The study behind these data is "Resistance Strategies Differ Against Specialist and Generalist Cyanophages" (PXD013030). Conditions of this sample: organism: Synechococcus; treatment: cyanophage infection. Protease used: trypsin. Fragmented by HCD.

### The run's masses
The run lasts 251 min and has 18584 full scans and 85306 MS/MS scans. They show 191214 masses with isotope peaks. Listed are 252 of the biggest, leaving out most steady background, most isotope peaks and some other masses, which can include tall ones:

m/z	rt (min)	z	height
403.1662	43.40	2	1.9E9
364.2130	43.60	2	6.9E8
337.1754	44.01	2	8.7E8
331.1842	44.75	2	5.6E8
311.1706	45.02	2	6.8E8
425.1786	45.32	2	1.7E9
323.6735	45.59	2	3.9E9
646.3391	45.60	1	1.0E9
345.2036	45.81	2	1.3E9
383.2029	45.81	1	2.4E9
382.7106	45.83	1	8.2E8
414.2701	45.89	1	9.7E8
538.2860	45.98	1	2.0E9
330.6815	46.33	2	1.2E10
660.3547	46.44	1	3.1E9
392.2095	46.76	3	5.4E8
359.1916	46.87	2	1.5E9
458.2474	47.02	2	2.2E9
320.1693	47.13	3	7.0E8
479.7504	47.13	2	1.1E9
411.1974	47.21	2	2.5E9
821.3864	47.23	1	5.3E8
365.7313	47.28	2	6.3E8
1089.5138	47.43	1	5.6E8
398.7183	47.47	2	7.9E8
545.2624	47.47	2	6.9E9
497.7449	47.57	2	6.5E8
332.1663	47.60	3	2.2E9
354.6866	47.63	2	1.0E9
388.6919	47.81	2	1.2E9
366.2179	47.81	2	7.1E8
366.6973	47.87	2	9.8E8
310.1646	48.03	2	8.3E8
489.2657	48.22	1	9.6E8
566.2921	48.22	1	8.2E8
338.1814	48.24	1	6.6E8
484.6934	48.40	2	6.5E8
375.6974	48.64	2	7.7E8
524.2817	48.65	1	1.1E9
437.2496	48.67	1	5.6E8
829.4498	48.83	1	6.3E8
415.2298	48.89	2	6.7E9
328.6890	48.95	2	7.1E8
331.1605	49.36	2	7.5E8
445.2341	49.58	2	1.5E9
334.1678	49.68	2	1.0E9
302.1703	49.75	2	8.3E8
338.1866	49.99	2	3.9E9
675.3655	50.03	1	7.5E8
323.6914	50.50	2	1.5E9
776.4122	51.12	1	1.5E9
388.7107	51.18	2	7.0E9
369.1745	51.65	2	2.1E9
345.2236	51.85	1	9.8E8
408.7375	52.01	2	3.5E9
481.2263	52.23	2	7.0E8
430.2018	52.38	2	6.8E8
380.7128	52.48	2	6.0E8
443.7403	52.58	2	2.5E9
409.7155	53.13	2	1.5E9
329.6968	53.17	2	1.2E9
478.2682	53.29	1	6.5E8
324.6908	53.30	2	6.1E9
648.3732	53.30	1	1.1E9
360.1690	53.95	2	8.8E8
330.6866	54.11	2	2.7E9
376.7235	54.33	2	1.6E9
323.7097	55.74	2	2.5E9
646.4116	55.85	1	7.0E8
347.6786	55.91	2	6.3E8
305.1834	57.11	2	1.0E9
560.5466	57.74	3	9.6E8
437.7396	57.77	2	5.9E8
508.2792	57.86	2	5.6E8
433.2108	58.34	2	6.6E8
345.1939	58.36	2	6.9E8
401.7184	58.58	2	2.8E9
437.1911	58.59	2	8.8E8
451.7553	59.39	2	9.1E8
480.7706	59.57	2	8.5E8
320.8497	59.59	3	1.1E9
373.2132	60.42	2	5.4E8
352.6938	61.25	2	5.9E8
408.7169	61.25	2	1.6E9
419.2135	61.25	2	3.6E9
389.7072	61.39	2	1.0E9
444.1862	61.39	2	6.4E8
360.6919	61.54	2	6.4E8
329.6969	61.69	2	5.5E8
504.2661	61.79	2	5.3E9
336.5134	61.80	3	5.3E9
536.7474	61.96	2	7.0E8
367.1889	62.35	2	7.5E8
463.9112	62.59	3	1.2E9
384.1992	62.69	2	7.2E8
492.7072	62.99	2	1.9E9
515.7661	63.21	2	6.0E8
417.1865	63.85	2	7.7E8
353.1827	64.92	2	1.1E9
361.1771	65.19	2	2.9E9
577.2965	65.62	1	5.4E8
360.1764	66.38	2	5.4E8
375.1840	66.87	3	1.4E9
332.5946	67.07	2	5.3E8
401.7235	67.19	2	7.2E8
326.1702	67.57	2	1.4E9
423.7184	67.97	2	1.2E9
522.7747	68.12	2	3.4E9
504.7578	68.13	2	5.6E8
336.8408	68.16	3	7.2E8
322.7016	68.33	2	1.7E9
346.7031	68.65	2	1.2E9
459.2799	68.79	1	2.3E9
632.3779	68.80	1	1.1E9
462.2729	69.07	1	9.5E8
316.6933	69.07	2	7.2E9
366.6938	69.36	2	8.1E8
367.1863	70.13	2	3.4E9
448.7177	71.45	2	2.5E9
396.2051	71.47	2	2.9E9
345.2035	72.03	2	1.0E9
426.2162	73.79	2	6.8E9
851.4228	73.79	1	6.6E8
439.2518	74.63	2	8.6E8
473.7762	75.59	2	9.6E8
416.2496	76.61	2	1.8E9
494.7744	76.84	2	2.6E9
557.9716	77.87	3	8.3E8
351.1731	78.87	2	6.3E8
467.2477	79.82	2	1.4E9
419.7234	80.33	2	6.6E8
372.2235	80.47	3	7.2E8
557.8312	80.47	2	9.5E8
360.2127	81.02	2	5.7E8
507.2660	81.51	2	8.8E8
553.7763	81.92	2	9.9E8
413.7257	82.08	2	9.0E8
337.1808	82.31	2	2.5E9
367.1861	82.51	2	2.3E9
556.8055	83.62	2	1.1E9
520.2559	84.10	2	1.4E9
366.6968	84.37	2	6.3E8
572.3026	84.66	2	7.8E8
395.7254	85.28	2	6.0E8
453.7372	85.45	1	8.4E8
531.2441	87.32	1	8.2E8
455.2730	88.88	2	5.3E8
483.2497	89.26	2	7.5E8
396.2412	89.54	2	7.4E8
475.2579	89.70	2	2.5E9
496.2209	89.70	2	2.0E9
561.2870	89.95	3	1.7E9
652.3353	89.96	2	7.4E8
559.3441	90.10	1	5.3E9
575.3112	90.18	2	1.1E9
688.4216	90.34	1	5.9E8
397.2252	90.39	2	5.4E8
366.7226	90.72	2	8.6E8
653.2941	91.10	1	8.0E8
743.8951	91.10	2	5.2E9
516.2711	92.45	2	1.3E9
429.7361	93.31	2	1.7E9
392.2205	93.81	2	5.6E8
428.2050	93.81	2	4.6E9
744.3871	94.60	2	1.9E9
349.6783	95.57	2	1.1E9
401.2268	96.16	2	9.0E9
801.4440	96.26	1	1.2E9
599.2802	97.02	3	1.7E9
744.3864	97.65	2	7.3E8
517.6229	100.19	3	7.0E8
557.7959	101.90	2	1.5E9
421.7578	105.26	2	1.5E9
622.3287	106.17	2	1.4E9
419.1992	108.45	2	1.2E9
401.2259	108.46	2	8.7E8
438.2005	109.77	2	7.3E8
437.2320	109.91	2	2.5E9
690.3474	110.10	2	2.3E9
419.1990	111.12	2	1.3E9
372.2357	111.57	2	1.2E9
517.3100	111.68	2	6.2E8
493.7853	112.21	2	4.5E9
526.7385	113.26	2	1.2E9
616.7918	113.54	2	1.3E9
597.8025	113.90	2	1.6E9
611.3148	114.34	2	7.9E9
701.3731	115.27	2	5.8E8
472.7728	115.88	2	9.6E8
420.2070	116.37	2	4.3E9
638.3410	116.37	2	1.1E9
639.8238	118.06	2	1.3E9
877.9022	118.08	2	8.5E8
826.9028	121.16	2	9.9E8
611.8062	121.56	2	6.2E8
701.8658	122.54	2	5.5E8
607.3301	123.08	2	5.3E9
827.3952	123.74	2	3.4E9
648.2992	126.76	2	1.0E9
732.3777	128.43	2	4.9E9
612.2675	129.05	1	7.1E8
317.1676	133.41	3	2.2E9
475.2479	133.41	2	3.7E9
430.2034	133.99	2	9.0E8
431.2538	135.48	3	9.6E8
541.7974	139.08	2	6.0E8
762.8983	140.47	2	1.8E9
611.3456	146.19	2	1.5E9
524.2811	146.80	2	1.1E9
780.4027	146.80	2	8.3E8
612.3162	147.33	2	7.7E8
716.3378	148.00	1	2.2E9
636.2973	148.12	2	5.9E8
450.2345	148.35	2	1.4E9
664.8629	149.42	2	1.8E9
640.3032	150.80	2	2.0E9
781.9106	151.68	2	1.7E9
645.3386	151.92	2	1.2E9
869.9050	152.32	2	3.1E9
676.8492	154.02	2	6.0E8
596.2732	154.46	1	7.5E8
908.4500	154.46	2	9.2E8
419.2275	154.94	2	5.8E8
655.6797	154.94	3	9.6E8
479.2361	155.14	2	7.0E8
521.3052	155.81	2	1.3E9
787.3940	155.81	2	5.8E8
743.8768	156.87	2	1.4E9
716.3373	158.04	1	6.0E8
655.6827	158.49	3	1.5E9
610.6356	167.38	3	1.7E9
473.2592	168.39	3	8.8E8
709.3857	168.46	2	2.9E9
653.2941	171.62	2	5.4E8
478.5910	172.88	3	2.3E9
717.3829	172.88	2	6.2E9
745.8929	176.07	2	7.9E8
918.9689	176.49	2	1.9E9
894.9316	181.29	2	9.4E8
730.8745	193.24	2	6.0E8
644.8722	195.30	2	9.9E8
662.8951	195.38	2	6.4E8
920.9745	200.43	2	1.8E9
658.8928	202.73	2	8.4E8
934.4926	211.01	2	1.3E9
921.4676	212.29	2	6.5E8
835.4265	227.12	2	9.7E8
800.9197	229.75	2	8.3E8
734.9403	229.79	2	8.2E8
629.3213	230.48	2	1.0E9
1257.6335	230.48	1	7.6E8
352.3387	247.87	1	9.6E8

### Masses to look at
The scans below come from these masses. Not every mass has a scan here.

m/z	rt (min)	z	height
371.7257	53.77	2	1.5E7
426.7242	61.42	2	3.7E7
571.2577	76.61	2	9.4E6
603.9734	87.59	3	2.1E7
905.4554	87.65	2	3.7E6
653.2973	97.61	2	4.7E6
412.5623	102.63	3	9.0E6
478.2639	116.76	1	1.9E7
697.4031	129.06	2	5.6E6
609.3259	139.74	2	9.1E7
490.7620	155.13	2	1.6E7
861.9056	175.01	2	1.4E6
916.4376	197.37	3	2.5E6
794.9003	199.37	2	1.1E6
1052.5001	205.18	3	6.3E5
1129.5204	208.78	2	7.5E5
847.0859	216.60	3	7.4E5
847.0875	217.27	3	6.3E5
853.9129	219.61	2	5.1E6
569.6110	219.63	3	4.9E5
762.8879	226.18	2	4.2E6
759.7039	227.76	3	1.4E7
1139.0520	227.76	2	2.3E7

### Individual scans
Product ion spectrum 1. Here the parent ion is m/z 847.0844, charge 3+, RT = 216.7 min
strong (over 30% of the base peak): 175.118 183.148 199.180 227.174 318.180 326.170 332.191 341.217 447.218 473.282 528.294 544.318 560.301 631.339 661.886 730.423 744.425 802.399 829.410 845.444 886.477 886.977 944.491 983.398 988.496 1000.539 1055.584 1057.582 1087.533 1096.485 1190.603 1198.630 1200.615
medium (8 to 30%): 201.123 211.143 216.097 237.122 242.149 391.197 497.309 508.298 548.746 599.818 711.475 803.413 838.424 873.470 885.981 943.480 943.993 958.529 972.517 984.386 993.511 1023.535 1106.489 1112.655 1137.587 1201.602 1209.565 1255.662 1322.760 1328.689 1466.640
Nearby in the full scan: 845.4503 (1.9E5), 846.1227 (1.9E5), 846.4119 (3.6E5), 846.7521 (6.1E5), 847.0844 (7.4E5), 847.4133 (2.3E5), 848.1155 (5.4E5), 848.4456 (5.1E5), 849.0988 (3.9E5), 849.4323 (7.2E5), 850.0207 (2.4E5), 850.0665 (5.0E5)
Peak assignments: {"175.118": "y1+ +R", "508.298": "y4+ +PVH", "802.399": "y6+ +FM(+15.99)", "1087.533": "y9+ +DAV", "1200.615": "y10+ +I", "983.398": "b9+", "1096.485": "b10+ +L", "548.746": "b10++", "1209.565": "b11+ +L", "1023.535": "y9-CH4SO+"}
Candidates, best first:
1. HNEDTSAIDLLQIDAVFM(+15.99)PVHR as its M+2 isotope | 90%

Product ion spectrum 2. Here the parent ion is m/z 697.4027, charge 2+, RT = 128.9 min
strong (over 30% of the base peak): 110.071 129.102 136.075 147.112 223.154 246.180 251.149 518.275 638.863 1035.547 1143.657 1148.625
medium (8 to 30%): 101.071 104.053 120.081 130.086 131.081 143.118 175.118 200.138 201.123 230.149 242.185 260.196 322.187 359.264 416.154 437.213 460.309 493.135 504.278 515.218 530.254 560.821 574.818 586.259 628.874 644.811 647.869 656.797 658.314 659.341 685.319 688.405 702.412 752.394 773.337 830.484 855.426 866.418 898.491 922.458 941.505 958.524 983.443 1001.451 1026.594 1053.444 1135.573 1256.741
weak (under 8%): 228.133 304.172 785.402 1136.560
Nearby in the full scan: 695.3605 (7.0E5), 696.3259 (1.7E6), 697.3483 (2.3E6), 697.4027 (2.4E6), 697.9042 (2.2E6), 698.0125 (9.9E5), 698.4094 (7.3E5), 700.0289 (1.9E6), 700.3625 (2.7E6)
Peak assignments: {"246.180": "y2+ +KV", "359.264": "y3+ +L", "1143.657": "y10+", "1256.741": "y11+ +L", "628.874": "y11++", "251.149": "b2+ +HL", "322.187": "b3+ +A", "437.213": "b4+ +D", "922.458": "b8+", "1035.547": "b9+ +I", "518.275": "b9++", "1148.625": "b10+ +L", "574.818": "b10++", "638.863": "b11++ +K", "304.172": "b3-H2O+", "223.154": "a2+", "688.405": "parent-H2O++", "242.185": "internal LK", "110.071": "imm(H)"}
Candidates, best first:
1. HLADKEVEILKV | 99%

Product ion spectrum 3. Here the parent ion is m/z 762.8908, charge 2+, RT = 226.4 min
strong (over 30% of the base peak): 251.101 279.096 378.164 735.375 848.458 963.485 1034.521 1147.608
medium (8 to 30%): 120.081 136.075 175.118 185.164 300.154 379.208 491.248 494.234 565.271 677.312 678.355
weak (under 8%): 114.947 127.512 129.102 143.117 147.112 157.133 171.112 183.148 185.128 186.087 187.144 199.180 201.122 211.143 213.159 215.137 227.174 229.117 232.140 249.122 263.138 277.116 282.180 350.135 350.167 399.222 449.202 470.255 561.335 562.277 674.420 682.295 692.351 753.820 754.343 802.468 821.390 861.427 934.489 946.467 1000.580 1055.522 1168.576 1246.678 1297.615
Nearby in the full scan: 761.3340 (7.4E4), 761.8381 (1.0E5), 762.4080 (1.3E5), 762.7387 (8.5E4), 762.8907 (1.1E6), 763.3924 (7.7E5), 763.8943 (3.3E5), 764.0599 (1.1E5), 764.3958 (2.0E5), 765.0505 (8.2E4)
Peak assignments: {"175.118": "y1+ +R", "232.140": "y2+ +G", "379.208": "y3+ +F", "494.234": "y4+ +D", "565.271": "y5+ +A", "678.355": "y6+ +L", "735.375": "y7+ +G", "848.458": "y8+ +I", "963.485": "y9+ +D", "1034.521": "y10+ +A", "1147.608": "y11+ +I", "1246.678": "y12+ +V", "279.096": "b2+ +DY", "378.164": "b3+ +V", "491.248": "b4+ +I", "677.312": "b6+ +AD", "946.467": "y9-NH3+", "251.101": "a2+", "350.167": "a3+", "143.117": "internal IG-CO", "157.133": "internal IA-CO", "171.112": "internal IG", "185.128": "internal IA", "185.164": "internal VI-CO", "201.122": "internal DI-CO", "213.159": "internal VI", "229.117": "internal DI", "263.138": "internal YV", "300.154": "internal IAD", "399.222": "internal VIAD", "120.081": "imm(F)", "136.075": "imm(Y)"}
Candidates, best first:
1. DYVIADIGLADFGR | 90%

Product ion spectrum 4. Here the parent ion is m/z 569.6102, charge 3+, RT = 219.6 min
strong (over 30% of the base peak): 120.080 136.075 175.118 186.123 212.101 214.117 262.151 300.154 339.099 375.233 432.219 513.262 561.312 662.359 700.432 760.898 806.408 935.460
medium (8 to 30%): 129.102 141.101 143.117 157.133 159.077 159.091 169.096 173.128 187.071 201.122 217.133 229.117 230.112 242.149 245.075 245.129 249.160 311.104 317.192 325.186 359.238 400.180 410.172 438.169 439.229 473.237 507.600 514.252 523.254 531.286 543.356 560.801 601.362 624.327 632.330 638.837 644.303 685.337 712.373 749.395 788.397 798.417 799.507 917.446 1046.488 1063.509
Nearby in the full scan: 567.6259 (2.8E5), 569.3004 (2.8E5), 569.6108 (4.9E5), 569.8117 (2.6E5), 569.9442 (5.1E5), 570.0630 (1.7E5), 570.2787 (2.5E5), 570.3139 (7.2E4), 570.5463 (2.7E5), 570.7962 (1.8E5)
Peak assignments: {"175.118": "y1+ +R", "262.151": "y2+ +S", "375.233": "y3+ +L", "561.312": "y4+ +W", "662.359": "y5+ +T", "749.395": "y6+ +S", "806.408": "y7+ +G", "935.460": "y8+ +E", "1063.509": "y9+ +Q", "214.117": "b2+ +NV", "400.180": "b4+ +AD", "513.262": "b5+ +L", "644.303": "b6+ +M", "788.397": "y7-H2O+", "917.446": "y8-H2O+", "1046.488": "y9-NH3+", "523.254": "y9-H2O++", "186.123": "a2+", "159.077": "internal AD-CO", "173.128": "internal LS-CO", "187.071": "internal AD", "201.122": "internal LS", "217.133": "internal LM-CO", "229.117": "internal DL", "245.129": "internal LM", "300.154": "internal ADL", "159.091": "imm(W)"}
Candidates, best first:
1. NVADLMQEGSTWLSR | 99%

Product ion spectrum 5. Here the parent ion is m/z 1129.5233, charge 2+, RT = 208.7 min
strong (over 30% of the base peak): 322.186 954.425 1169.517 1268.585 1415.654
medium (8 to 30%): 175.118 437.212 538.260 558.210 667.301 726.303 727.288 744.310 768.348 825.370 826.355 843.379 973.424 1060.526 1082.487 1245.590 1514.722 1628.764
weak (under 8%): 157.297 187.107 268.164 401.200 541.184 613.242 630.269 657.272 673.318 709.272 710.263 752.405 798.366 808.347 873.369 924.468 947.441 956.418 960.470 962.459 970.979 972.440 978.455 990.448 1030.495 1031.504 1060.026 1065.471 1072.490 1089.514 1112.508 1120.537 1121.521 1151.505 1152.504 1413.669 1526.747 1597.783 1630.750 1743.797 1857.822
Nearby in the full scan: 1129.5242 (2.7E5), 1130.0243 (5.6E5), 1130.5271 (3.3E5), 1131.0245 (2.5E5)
Peak assignments: {"175.118": "y1+ +R", "322.186": "y2+ +F", "437.212": "y3+ +D", "538.260": "y4+ +T", "667.301": "y5+ +E", "768.348": "y6+ +T", "954.425": "y7+ +W", "1082.487": "y8+ +Q", "1169.517": "y9+ +S", "1268.585": "y10+ +V", "1415.654": "y11+ +F", "1514.722": "y12+ +V", "1628.764": "y13+ +N", "1743.797": "y14+ +D", "1857.822": "y15+ +N", "187.107": "b2+ +VS", "401.200": "b4+ +VD", "630.269": "b6+ +ND", "744.310": "b7+ +N", "843.379": "b8+ +V", "990.448": "b9+ +F", "1089.514": "b10+ +V", "1151.505": "y9-H2O+", "268.164": "b3-H2O+", "613.242": "b6-NH3+", "726.303": "b7-H2O+", "727.288": "b7-NH3+", "825.370": "b8-H2O+", "826.355": "b8-NH3+", "972.440": "b9-H2O+", "973.424": "b9-NH3+", "1072.490": "b10-NH3+", "962.459": "a9+", "1152.504": "y9-H2O+ isotope"}
Candidates, best first:
1. VSVDNDNVFVSQWTETDFR | 99%

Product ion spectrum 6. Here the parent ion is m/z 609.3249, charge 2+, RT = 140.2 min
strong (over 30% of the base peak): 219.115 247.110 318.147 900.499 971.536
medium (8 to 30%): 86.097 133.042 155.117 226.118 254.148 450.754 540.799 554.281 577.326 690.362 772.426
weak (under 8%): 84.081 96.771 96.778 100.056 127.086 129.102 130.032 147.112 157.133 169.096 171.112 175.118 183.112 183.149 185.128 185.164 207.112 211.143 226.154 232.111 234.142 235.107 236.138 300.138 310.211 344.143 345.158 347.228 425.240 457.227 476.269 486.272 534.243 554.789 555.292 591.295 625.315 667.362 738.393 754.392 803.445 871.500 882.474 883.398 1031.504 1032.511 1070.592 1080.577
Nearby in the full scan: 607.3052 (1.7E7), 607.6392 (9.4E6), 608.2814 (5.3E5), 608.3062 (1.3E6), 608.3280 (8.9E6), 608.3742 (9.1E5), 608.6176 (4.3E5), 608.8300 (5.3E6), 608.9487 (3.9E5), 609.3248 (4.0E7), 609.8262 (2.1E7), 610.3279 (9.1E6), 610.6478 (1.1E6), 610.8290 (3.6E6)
Peak assignments: none
Candidates, best first: unassigned

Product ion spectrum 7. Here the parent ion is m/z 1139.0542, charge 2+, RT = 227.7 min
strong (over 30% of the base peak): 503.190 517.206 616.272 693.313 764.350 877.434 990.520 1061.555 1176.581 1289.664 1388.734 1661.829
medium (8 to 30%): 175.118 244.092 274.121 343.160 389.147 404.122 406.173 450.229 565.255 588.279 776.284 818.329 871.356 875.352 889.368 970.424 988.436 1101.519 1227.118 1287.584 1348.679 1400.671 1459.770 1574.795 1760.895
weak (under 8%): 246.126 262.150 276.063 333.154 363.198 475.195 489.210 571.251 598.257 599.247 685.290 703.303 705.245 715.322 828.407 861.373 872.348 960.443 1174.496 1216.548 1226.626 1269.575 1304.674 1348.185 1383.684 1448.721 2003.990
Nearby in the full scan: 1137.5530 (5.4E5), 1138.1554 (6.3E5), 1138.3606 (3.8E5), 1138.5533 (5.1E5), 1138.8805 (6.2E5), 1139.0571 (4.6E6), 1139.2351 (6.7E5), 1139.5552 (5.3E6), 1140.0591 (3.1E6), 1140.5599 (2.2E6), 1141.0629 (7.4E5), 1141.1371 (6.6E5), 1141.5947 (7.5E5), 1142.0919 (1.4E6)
Peak assignments: {"175.118": "y1+ +R", "262.150": "y2+ +S", "363.198": "y3+ +T", "450.229": "y4+ +S", "565.255": "y5+ +D", "693.313": "y6+ +Q", "764.350": "y7+ +A", "877.434": "y8+ +L", "990.520": "y9+ +L", "1061.555": "y10+ +A", "1176.581": "y11+ +D", "1289.664": "y12+ +L", "1388.734": "y13+ +V", "1459.770": "y14+ +A", "1574.795": "y15+ +D", "1661.829": "y16+ +S", "1760.895": "y17+ +V", "2003.990": "y19+ +DQ", "274.121": "b2+ +IC(+57.02)", "389.147": "b3+ +D", "517.206": "b4+ +Q", "616.272": "b5+ +V", "703.303": "b6+ +S", "818.329": "b7+ +D", "889.368": "b8+ +A", "988.436": "b9+ +V", "1101.519": "b10+ +L", "1216.548": "b11+ +D", "1287.584": "b12+ +A", "1400.671": "b13+ +L", "598.257": "b5-H2O+", "599.247": "b5-NH3+", "685.290": "b6-H2O+", "871.356": "b8-H2O+", "872.348": "b8-NH3+", "970.424": "b9-H2O+", "1269.575": "b12-H2O+", "246.126": "a2+", "489.210": "a4+", "588.279": "a5+", "861.373": "a8+", "960.443": "a9+", "244.092": "internal DQ", "276.063": "internal C(+57.02)D", "343.160": "internal DQV", "404.122": "internal C(+57.02)DQ", "503.190": "internal C(+57.02)DQV"}
Candidates, best first:
1. IC(+57.02)DQVSDAVLDALLAQDSTSR | 99%

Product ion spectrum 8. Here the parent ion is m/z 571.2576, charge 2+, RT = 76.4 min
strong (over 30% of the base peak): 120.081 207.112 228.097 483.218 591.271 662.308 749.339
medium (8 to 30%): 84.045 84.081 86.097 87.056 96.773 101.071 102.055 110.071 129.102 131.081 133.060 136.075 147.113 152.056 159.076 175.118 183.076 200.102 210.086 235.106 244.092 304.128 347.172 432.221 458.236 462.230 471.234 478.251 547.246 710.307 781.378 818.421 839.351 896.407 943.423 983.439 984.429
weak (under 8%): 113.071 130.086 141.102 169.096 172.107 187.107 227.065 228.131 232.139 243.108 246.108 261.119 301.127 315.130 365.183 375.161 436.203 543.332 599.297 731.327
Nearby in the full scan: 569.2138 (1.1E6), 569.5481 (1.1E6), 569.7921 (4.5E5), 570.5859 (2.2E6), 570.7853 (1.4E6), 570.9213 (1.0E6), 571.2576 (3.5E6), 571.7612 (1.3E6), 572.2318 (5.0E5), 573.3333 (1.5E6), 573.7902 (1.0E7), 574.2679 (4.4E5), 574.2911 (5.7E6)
Peak assignments: {"175.118": "y1+ +R", "462.230": "y4+ +SAE", "591.271": "y5+ +E", "662.308": "y6+ +A", "749.339": "y7+ +S", "896.407": "y8+ +F", "983.439": "y9+ +S", "159.076": "b2+ +AS", "246.108": "b3+ +S", "731.327": "y7-H2O+", "483.218": "y9-H2O++", "228.097": "b3-H2O+", "375.161": "b4-H2O+", "131.081": "a2+", "207.112": "internal SF-CO", "235.106": "internal SF", "84.045": "imm(E-H2O)", "102.055": "imm(E)", "120.081": "imm(F)"}
Candidates, best first:
1. ASSFSAESAER | 99%

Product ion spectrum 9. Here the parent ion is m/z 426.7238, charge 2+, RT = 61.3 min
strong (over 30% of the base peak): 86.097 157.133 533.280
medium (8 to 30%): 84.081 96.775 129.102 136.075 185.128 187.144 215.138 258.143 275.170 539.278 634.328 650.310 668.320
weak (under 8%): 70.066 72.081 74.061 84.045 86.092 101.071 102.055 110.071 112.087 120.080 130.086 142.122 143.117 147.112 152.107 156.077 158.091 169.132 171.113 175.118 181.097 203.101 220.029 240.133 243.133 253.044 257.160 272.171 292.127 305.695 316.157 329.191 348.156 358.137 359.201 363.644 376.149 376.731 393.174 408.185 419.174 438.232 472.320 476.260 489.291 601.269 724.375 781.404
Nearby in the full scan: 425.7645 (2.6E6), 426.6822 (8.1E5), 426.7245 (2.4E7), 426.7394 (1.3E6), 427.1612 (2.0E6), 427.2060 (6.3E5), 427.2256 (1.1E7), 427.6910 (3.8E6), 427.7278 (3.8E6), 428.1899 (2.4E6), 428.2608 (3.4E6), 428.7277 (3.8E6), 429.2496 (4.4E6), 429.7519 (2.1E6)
Peak assignments: {"147.112": "y1+ +K", "275.170": "y2+ +Q", "438.232": "y3+ +Y", "539.278": "y4+ +T", "668.320": "y5+ +E", "781.404": "y6+ +L", "185.128": "b2+ +AL", "129.102": "y1-H2O+", "130.086": "y1-NH3+", "257.160": "y2-H2O+", "258.143": "y2-NH3+", "650.310": "y5-H2O+", "157.133": "a2+", "215.138": "internal LE-CO", "243.133": "internal LE", "292.127": "internal YQ", "393.174": "internal TYQ", "74.061": "imm(T)", "84.045": "imm(E-H2O)", "84.081": "imm(K-NH3)", "86.097": "imm(L/I)", "101.071": "imm(Q)", "102.055": "imm(E)", "136.075": "imm(Y)"}
Candidates, best first:
1. ALETYQK | 99%

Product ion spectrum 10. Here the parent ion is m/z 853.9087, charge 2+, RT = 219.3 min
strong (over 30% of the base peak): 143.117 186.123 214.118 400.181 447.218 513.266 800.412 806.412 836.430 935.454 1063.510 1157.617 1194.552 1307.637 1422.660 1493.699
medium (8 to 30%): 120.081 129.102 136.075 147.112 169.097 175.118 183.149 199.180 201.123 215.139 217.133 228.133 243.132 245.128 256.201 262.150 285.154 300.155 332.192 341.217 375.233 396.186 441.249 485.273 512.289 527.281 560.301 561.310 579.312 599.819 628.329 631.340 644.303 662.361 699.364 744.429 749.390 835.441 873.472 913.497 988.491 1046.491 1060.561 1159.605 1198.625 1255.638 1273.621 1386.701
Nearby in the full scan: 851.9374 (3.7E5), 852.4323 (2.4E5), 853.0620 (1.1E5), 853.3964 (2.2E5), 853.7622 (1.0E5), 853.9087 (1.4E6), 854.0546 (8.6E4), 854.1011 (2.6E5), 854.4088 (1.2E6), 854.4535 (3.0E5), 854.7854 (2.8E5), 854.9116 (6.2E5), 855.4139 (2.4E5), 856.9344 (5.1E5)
The same neutral mass as scan 4, in a different charge state and at about the same time. Recurring here: that scan's y2+, y3+, y4+, y5+, y6+, y7+, y8+ and y9+.
Peak assignments: {"175.118": "y1+ +R", "262.150": "y2+ +S", "375.233": "y3+ +L", "561.310": "y4+ +W", "662.361": "y5+ +T", "749.390": "y6+ +S", "806.412": "y7+ +G", "935.454": "y8+ +E", "1063.510": "y9+ +Q", "1194.552": "y10+ +M", "1307.637": "y11+ +L", "1422.660": "y12+ +D", "1493.699": "y13+ +A", "214.118": "b2+ +NV", "285.154": "b3+ +A", "400.181": "b4+ +D", "513.266": "b5+ +L", "644.303": "b6+ +M", "1046.491": "y9-NH3+", "186.123": "a2+", "485.273": "a5+", "201.123": "internal LS", "300.155": "internal ADL"}
Candidates, best first:
1. NVADLMQEGSTWLSR | 99%

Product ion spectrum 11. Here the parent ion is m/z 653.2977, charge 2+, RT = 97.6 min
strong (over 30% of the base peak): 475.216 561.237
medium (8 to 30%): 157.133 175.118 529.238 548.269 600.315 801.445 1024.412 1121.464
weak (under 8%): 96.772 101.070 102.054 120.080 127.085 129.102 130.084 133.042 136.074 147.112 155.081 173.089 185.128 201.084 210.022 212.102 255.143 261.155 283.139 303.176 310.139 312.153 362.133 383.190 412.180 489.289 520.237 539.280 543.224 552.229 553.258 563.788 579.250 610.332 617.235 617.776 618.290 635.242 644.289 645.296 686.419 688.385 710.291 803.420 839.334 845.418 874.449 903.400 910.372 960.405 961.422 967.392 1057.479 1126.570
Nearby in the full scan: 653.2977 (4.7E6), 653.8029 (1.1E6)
Peak assignments: {"147.112": "y1+ +K", "261.155": "y2+ +N", "618.290": "y5+ +PEM", "874.449": "y8+ +AGK", "553.258": "y10++ +C(+57.02)A", "617.776": "y11++ +E", "201.084": "b2+ +AE", "129.102": "y1-H2O+", "130.084": "y1-NH3+", "173.089": "a2+", "644.289": "parent-H2O++", "102.054": "imm(E)", "133.042": "imm(C(cam))"}
Candidates, best first:
1. AEC(+57.02)AAGKPEMNK | 85%

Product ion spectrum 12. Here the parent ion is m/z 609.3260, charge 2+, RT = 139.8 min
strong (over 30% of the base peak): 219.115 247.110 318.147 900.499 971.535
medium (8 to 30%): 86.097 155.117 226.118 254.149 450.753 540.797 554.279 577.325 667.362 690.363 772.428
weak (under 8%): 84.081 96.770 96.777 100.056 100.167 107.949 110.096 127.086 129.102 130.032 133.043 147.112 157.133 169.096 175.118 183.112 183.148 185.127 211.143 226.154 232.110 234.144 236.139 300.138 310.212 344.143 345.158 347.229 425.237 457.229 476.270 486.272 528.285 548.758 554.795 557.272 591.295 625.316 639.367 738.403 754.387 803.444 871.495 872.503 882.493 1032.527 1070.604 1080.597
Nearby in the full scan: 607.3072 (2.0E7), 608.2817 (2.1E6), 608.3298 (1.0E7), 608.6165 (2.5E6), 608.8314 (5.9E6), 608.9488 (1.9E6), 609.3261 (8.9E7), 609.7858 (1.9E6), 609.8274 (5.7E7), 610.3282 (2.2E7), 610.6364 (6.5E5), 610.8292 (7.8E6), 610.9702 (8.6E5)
Peak assignments: none
Candidates, best first: no peptide assigned

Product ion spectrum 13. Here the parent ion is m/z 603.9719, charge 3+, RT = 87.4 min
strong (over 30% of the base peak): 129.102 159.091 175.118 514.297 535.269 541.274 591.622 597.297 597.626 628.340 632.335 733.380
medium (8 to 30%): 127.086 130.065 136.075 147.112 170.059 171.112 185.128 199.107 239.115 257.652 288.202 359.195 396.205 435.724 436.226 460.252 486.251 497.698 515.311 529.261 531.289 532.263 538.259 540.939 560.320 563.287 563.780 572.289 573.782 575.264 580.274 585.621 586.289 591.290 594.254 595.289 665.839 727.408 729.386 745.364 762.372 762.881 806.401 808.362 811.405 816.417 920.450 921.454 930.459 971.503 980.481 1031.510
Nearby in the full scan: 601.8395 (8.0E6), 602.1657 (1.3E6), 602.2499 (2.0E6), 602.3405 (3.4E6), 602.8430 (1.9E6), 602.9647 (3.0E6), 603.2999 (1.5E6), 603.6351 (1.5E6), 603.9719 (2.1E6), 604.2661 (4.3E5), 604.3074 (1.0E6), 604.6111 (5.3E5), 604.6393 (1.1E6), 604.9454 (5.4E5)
Peak assignments: {"175.118": "y1+ +R", "460.252": "y4+ +VAD", "531.289": "y5+ +A", "632.335": "y6+ +T", "733.380": "y7+ +T", "435.724": "y8++ +H", "971.503": "y9+ +T", "486.251": "y9++", "572.289": "y11++ +TA", "762.372": "y15++", "540.939": "y16+++ +P", "563.287": "y11-H2O++", "563.780": "y11-NH3++", "597.297": "parent-NH3+++", "359.195": "internal SVTA", "159.091": "imm(W)", "436.226": "y8++ isotope", "541.274": "y16+++ isotope", "597.626": "parent-NH3+++ isotope", "762.881": "y15++ isotope"}
Candidates, best first:
1. WPGHSVTATHTTAVADR as its M+3 isotope | 99%

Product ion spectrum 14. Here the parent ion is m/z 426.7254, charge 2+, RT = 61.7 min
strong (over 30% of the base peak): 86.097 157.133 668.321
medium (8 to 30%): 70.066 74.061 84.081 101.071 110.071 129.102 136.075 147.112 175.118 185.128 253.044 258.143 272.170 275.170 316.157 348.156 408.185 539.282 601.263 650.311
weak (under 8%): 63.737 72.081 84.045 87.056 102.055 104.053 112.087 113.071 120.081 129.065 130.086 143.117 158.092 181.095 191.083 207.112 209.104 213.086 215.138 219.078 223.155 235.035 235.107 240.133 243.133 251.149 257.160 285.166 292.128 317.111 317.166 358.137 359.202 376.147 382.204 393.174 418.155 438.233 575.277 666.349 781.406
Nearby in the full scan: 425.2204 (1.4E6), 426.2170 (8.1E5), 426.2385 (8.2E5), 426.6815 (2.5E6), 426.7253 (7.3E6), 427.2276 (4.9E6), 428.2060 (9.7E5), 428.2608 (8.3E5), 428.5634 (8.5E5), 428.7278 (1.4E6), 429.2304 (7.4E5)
The same precursor as scan 9 and at about the same time. Recurring here: that scan's b2+, y1+, y2+, y3+, y4+, y5+ and y6+.
Peak assignments: {"147.112": "y1+ +K", "275.170": "y2+ +Q", "438.233": "y3+ +Y", "539.282": "y4+ +T", "668.321": "y5+ +E", "781.406": "y6+ +L", "185.128": "b2+ +AL", "129.102": "y1-H2O+", "130.086": "y1-NH3+", "257.160": "y2-H2O+", "258.143": "y2-NH3+", "650.311": "y5-H2O+", "382.204": "y6-H2O++", "157.133": "a2+", "215.138": "internal LE-CO", "243.133": "internal LE", "292.128": "internal YQ", "393.174": "internal TYQ", "74.061": "imm(T)", "84.045": "imm(E-H2O)", "84.081": "imm(K-NH3)", "86.097": "imm(L/I)", "101.071": "imm(Q)", "102.055": "imm(E)", "136.075": "imm(Y)"}
Candidates, best first:
1. ALETYQK | 99%

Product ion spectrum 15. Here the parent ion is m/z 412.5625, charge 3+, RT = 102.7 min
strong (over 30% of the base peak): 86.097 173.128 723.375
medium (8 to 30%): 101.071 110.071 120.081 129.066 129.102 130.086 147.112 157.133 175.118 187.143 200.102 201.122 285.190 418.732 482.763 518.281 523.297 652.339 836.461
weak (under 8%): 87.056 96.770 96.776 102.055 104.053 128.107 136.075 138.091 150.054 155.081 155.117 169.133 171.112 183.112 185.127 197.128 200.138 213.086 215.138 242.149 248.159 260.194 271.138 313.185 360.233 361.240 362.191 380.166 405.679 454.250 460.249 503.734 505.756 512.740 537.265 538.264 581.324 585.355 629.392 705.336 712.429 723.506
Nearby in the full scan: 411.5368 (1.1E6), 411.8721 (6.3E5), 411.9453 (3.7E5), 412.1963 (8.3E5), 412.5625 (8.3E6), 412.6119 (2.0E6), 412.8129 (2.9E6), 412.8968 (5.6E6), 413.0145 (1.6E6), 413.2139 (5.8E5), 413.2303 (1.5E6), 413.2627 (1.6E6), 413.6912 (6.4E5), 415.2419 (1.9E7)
Peak assignments: {"175.118": "y1+ +R", "360.233": "y2+ +K(+57.02)", "523.297": "y3+ +Y", "652.339": "y4+ +E", "723.375": "y5+ +A", "362.191": "y5++", "836.461": "y6+ +I", "418.732": "y6++", "454.250": "y7++ +A", "482.763": "y8++ +G", "518.281": "y9++ +A", "201.122": "b2+ +TV", "183.112": "b2-H2O+", "173.128": "a2+", "101.071": "internal AG-CO", "129.066": "internal AG", "157.133": "internal AI-CO", "171.112": "internal VA", "185.127": "internal AI", "200.102": "internal AGA", "242.149": "internal GAI", "313.185": "internal AGAI", "86.097": "imm(L/I)", "102.055": "imm(E)", "136.075": "imm(Y)"}
Candidates, best first:
1. TVAGAIAEYK(+57.02)R | 90%

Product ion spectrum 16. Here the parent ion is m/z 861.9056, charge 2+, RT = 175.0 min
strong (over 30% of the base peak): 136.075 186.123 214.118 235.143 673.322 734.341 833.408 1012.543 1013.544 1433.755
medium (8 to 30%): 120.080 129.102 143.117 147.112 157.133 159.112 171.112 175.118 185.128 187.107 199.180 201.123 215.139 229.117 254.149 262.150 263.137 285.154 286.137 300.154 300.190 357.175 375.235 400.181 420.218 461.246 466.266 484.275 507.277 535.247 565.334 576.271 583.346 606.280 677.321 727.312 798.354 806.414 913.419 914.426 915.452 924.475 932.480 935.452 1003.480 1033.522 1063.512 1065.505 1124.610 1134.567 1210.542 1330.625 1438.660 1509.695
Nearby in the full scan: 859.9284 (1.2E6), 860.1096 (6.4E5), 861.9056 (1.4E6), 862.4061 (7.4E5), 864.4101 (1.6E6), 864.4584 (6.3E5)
Compared with scan 4, the neutral mass is about 15.99 Da heavier. Shared peaks include that scan's b2+, b4+, y1+, y2+, y3+, y7+, y8+ and y9+.
Peak assignments: {"175.118": "y1+ +R", "262.150": "y2+ +S", "375.235": "y3+ +L", "806.414": "y7+", "935.452": "y8+ +E", "1063.512": "y9+ +Q", "1210.542": "y10+ +M(+15.99)", "1438.660": "y12+ +DL", "1509.695": "y13+ +A", "214.118": "b2+ +NV", "285.154": "b3+ +A", "400.181": "b4+ +D", "186.123": "a2+", "286.137": "internal VAD", "300.154": "internal ADL"}
Candidates, best first:
1. NVADLM(+15.99)QEGSTWLSR | 99%

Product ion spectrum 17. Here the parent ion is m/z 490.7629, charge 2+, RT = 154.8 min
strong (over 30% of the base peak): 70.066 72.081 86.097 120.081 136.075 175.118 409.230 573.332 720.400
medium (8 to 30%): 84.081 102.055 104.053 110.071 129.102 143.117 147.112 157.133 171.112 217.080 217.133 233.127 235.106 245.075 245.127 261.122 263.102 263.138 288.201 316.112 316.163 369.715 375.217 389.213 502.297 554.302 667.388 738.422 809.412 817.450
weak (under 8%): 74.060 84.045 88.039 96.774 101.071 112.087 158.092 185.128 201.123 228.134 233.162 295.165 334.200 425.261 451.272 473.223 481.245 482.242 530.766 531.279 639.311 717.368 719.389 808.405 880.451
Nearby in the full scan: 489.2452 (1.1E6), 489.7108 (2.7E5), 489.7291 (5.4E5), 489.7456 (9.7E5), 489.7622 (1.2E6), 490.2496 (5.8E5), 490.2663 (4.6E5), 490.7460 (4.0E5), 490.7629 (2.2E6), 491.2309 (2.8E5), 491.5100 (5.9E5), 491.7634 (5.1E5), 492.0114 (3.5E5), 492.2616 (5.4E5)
Peak assignments: {"175.118": "y1+ +R", "389.213": "y3+ +VD", "502.297": "y4+ +L", "573.332": "y5+ +A", "720.400": "y6+ +F", "817.450": "y7+ +P", "409.230": "y7++", "261.122": "b2+ +YP", "158.092": "y1-NH3+", "233.127": "a2+", "157.133": "internal AL-CO", "185.128": "internal AL", "217.133": "internal PF-CO", "245.127": "internal PF", "316.163": "internal PFA", "70.066": "imm(P)", "72.081": "imm(V)", "86.097": "imm(L/I)", "88.039": "imm(D)", "112.087": "imm(R-NH3)", "120.081": "imm(F)", "136.075": "imm(Y)"}
Candidates, best first:
1. YPFALVDR | 99%

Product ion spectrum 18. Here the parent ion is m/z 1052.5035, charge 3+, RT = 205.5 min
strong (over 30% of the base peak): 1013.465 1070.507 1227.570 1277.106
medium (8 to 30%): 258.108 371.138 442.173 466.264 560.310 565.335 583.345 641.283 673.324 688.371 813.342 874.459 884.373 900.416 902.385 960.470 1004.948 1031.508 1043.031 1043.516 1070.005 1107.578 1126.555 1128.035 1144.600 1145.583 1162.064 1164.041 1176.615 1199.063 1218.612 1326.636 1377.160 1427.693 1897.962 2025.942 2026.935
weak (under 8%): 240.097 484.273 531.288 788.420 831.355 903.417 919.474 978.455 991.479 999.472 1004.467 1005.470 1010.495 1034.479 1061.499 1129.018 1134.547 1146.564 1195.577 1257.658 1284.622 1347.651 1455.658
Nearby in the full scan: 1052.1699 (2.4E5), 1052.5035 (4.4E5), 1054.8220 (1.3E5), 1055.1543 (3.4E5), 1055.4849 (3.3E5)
Peak assignments: {"531.288": "y4+", "1010.495": "y8+", "1195.577": "y10+ +GQ", "1455.658": "y12+ +ME", "900.416": "y16++", "2025.942": "y18+ +PE", "1013.465": "y18++", "1070.005": "y19++ +L", "1126.555": "y20++ +L", "1162.064": "y21++ +A", "1218.612": "y22++ +L", "1347.651": "y24++ +EE", "258.108": "b2+ +EQ", "831.355": "b7+", "902.385": "b8+ +A", "1004.467": "y18-H2O++", "1004.948": "y18-NH3++", "1061.499": "y19-NH3++", "240.097": "b2-H2O+", "371.138": "b3-H2O+", "442.173": "b4-H2O+", "813.342": "b7-H2O+", "884.373": "b8-H2O+", "1070.507": "y19++ isotope", "2026.935": "y18+ isotope"}
Candidates, best first:
1. EQMAEELALLPEGTSVMEGQHVENQLDR as its M+2 isotope | 90%

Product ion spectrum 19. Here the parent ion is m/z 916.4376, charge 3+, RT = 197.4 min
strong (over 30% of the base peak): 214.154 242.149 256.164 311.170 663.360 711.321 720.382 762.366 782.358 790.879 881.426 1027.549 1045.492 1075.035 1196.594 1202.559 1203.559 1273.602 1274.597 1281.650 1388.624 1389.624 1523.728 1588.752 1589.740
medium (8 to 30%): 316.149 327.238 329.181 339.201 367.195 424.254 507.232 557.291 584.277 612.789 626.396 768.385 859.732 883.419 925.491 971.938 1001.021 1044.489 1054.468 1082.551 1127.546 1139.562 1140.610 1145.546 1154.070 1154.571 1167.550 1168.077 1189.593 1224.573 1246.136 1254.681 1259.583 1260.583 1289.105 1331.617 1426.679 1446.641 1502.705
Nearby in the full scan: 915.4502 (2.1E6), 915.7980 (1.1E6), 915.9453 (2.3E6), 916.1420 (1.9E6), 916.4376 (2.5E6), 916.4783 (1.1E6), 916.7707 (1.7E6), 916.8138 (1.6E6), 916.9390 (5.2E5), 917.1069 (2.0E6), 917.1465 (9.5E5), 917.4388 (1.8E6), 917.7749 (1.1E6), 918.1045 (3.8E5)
Peak assignments: {"1044.489": "y17++", "1202.559": "b11+", "1446.641": "b13+ +PM(+15.99)", "1203.559": "b22-H2O++"}
Candidates, best first:
1. LSIASADRWSDPM(+15.99)PTTATTFEEFR as its M+2 isotope | 25%
2. LSIASADRW(+15.99)SDPMPTTATTFEEFR as its M+2 isotope | 5%
3. PSPFYAFDEVDMFLDGANVERLSK | 5%

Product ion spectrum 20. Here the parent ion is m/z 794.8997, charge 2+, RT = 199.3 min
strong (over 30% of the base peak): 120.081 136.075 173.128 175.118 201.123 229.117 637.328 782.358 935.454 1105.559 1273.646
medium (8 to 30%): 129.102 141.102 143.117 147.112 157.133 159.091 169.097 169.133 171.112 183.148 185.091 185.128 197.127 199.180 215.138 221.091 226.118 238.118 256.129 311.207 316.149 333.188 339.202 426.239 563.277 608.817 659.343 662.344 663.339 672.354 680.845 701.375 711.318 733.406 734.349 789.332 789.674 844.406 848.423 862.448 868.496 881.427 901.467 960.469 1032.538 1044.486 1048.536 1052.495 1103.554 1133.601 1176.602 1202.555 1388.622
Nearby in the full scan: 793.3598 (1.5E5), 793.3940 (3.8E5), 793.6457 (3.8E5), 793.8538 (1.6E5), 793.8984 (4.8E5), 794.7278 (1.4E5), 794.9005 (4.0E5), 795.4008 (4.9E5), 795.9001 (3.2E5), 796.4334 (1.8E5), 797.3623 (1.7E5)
Peak assignments: {"175.118": "y1+ +R", "333.188": "y3+ +AS", "563.277": "y5+ +TE", "662.344": "y6+ +V", "848.423": "y7+ +W", "935.454": "y8+ +S", "1048.536": "y9+ +L", "1105.559": "y10+ +G", "1176.602": "y11+ +A", "1273.646": "y12+ +P", "637.328": "y12++", "680.845": "y13++ +S", "229.117": "b2+ +DL", "316.149": "b3+ +S", "201.123": "a2+", "141.102": "internal PA-CO", "143.117": "internal GL-CO", "169.097": "internal PA", "171.112": "internal GL", "185.091": "internal SP", "226.118": "internal PAG", "238.118": "internal SPA-H2O", "256.129": "internal SPA", "339.202": "internal PAGL", "159.091": "imm(W)"}
Candidates, best first:
1. DLSPAGLSWVTEASR | 99%

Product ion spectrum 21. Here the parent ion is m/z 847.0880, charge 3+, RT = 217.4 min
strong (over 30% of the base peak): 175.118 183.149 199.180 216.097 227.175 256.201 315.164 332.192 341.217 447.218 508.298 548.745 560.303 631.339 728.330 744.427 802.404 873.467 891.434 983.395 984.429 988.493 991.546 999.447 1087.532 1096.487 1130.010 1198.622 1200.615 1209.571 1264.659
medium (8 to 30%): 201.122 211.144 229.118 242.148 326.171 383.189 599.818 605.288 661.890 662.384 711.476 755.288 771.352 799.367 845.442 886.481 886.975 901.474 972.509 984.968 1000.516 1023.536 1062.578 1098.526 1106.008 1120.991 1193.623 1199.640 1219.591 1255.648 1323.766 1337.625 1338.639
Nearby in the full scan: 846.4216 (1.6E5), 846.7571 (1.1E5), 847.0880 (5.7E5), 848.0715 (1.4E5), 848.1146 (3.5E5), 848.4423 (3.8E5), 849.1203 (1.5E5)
Peak assignments: {"175.118": "y1+ +R", "508.298": "y4+ +PVH", "802.404": "y6+ +FM(+15.99)", "901.474": "y7+ +V", "972.509": "y8+ +A", "1087.532": "y9+ +D", "1200.615": "y10+ +I", "755.288": "b7+", "983.395": "b9+ +ID", "1096.487": "b10+ +L", "548.745": "b10++", "1209.571": "b11+ +L", "605.288": "b11++", "1337.625": "b12+ +Q", "1023.536": "y9-CH4SO+", "1338.639": "b12+ isotope"}
Candidates, best first:
1. HNEDTSAIDLLQIDAVFM(+15.99)PVHR as its M+2 isotope | 99%

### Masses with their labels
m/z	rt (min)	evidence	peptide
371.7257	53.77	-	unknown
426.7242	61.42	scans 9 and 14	ALETYQK
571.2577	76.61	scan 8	ASSFSAESAER
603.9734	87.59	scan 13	WPGHSVTATHTTAVADR as its M+3 isotope
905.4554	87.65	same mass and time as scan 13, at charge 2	WPGHSVTATHTTAVADR as its M+3 isotope
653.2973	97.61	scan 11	AEC(+57.02)AAGKPEMNK
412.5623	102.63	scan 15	TVAGAIAEYK(+57.02)R
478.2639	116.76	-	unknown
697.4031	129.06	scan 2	HLADKEVEILKV
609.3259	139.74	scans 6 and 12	unknown
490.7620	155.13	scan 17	YPFALVDR
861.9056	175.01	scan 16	NVADLM(+15.99)QEGSTWLSR
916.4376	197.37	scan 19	LSIASADRWSDPM(+15.99)PTTATTFEEFR as its M+2 isotope (only a guess)
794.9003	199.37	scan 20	DLSPAGLSWVTEASR
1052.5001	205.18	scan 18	EQMAEELALLPEGTSVMEGQHVENQLDR as its M+2 isotope
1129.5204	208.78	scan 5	VSVDNDNVFVSQWTETDFR
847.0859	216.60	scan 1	HNEDTSAIDLLQIDAVFM(+15.99)PVHR as its M+2 isotope
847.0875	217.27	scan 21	HNEDTSAIDLLQIDAVFM(+15.99)PVHR as its M+2 isotope
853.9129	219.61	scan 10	NVADLMQEGSTWLSR
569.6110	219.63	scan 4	NVADLMQEGSTWLSR
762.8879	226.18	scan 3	DYVIADIGLADFGR
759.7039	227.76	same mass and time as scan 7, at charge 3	IC(+57.02)DQVSDAVLDALLAQDSTSR
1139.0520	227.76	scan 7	IC(+57.02)DQVSDAVLDALLAQDSTSR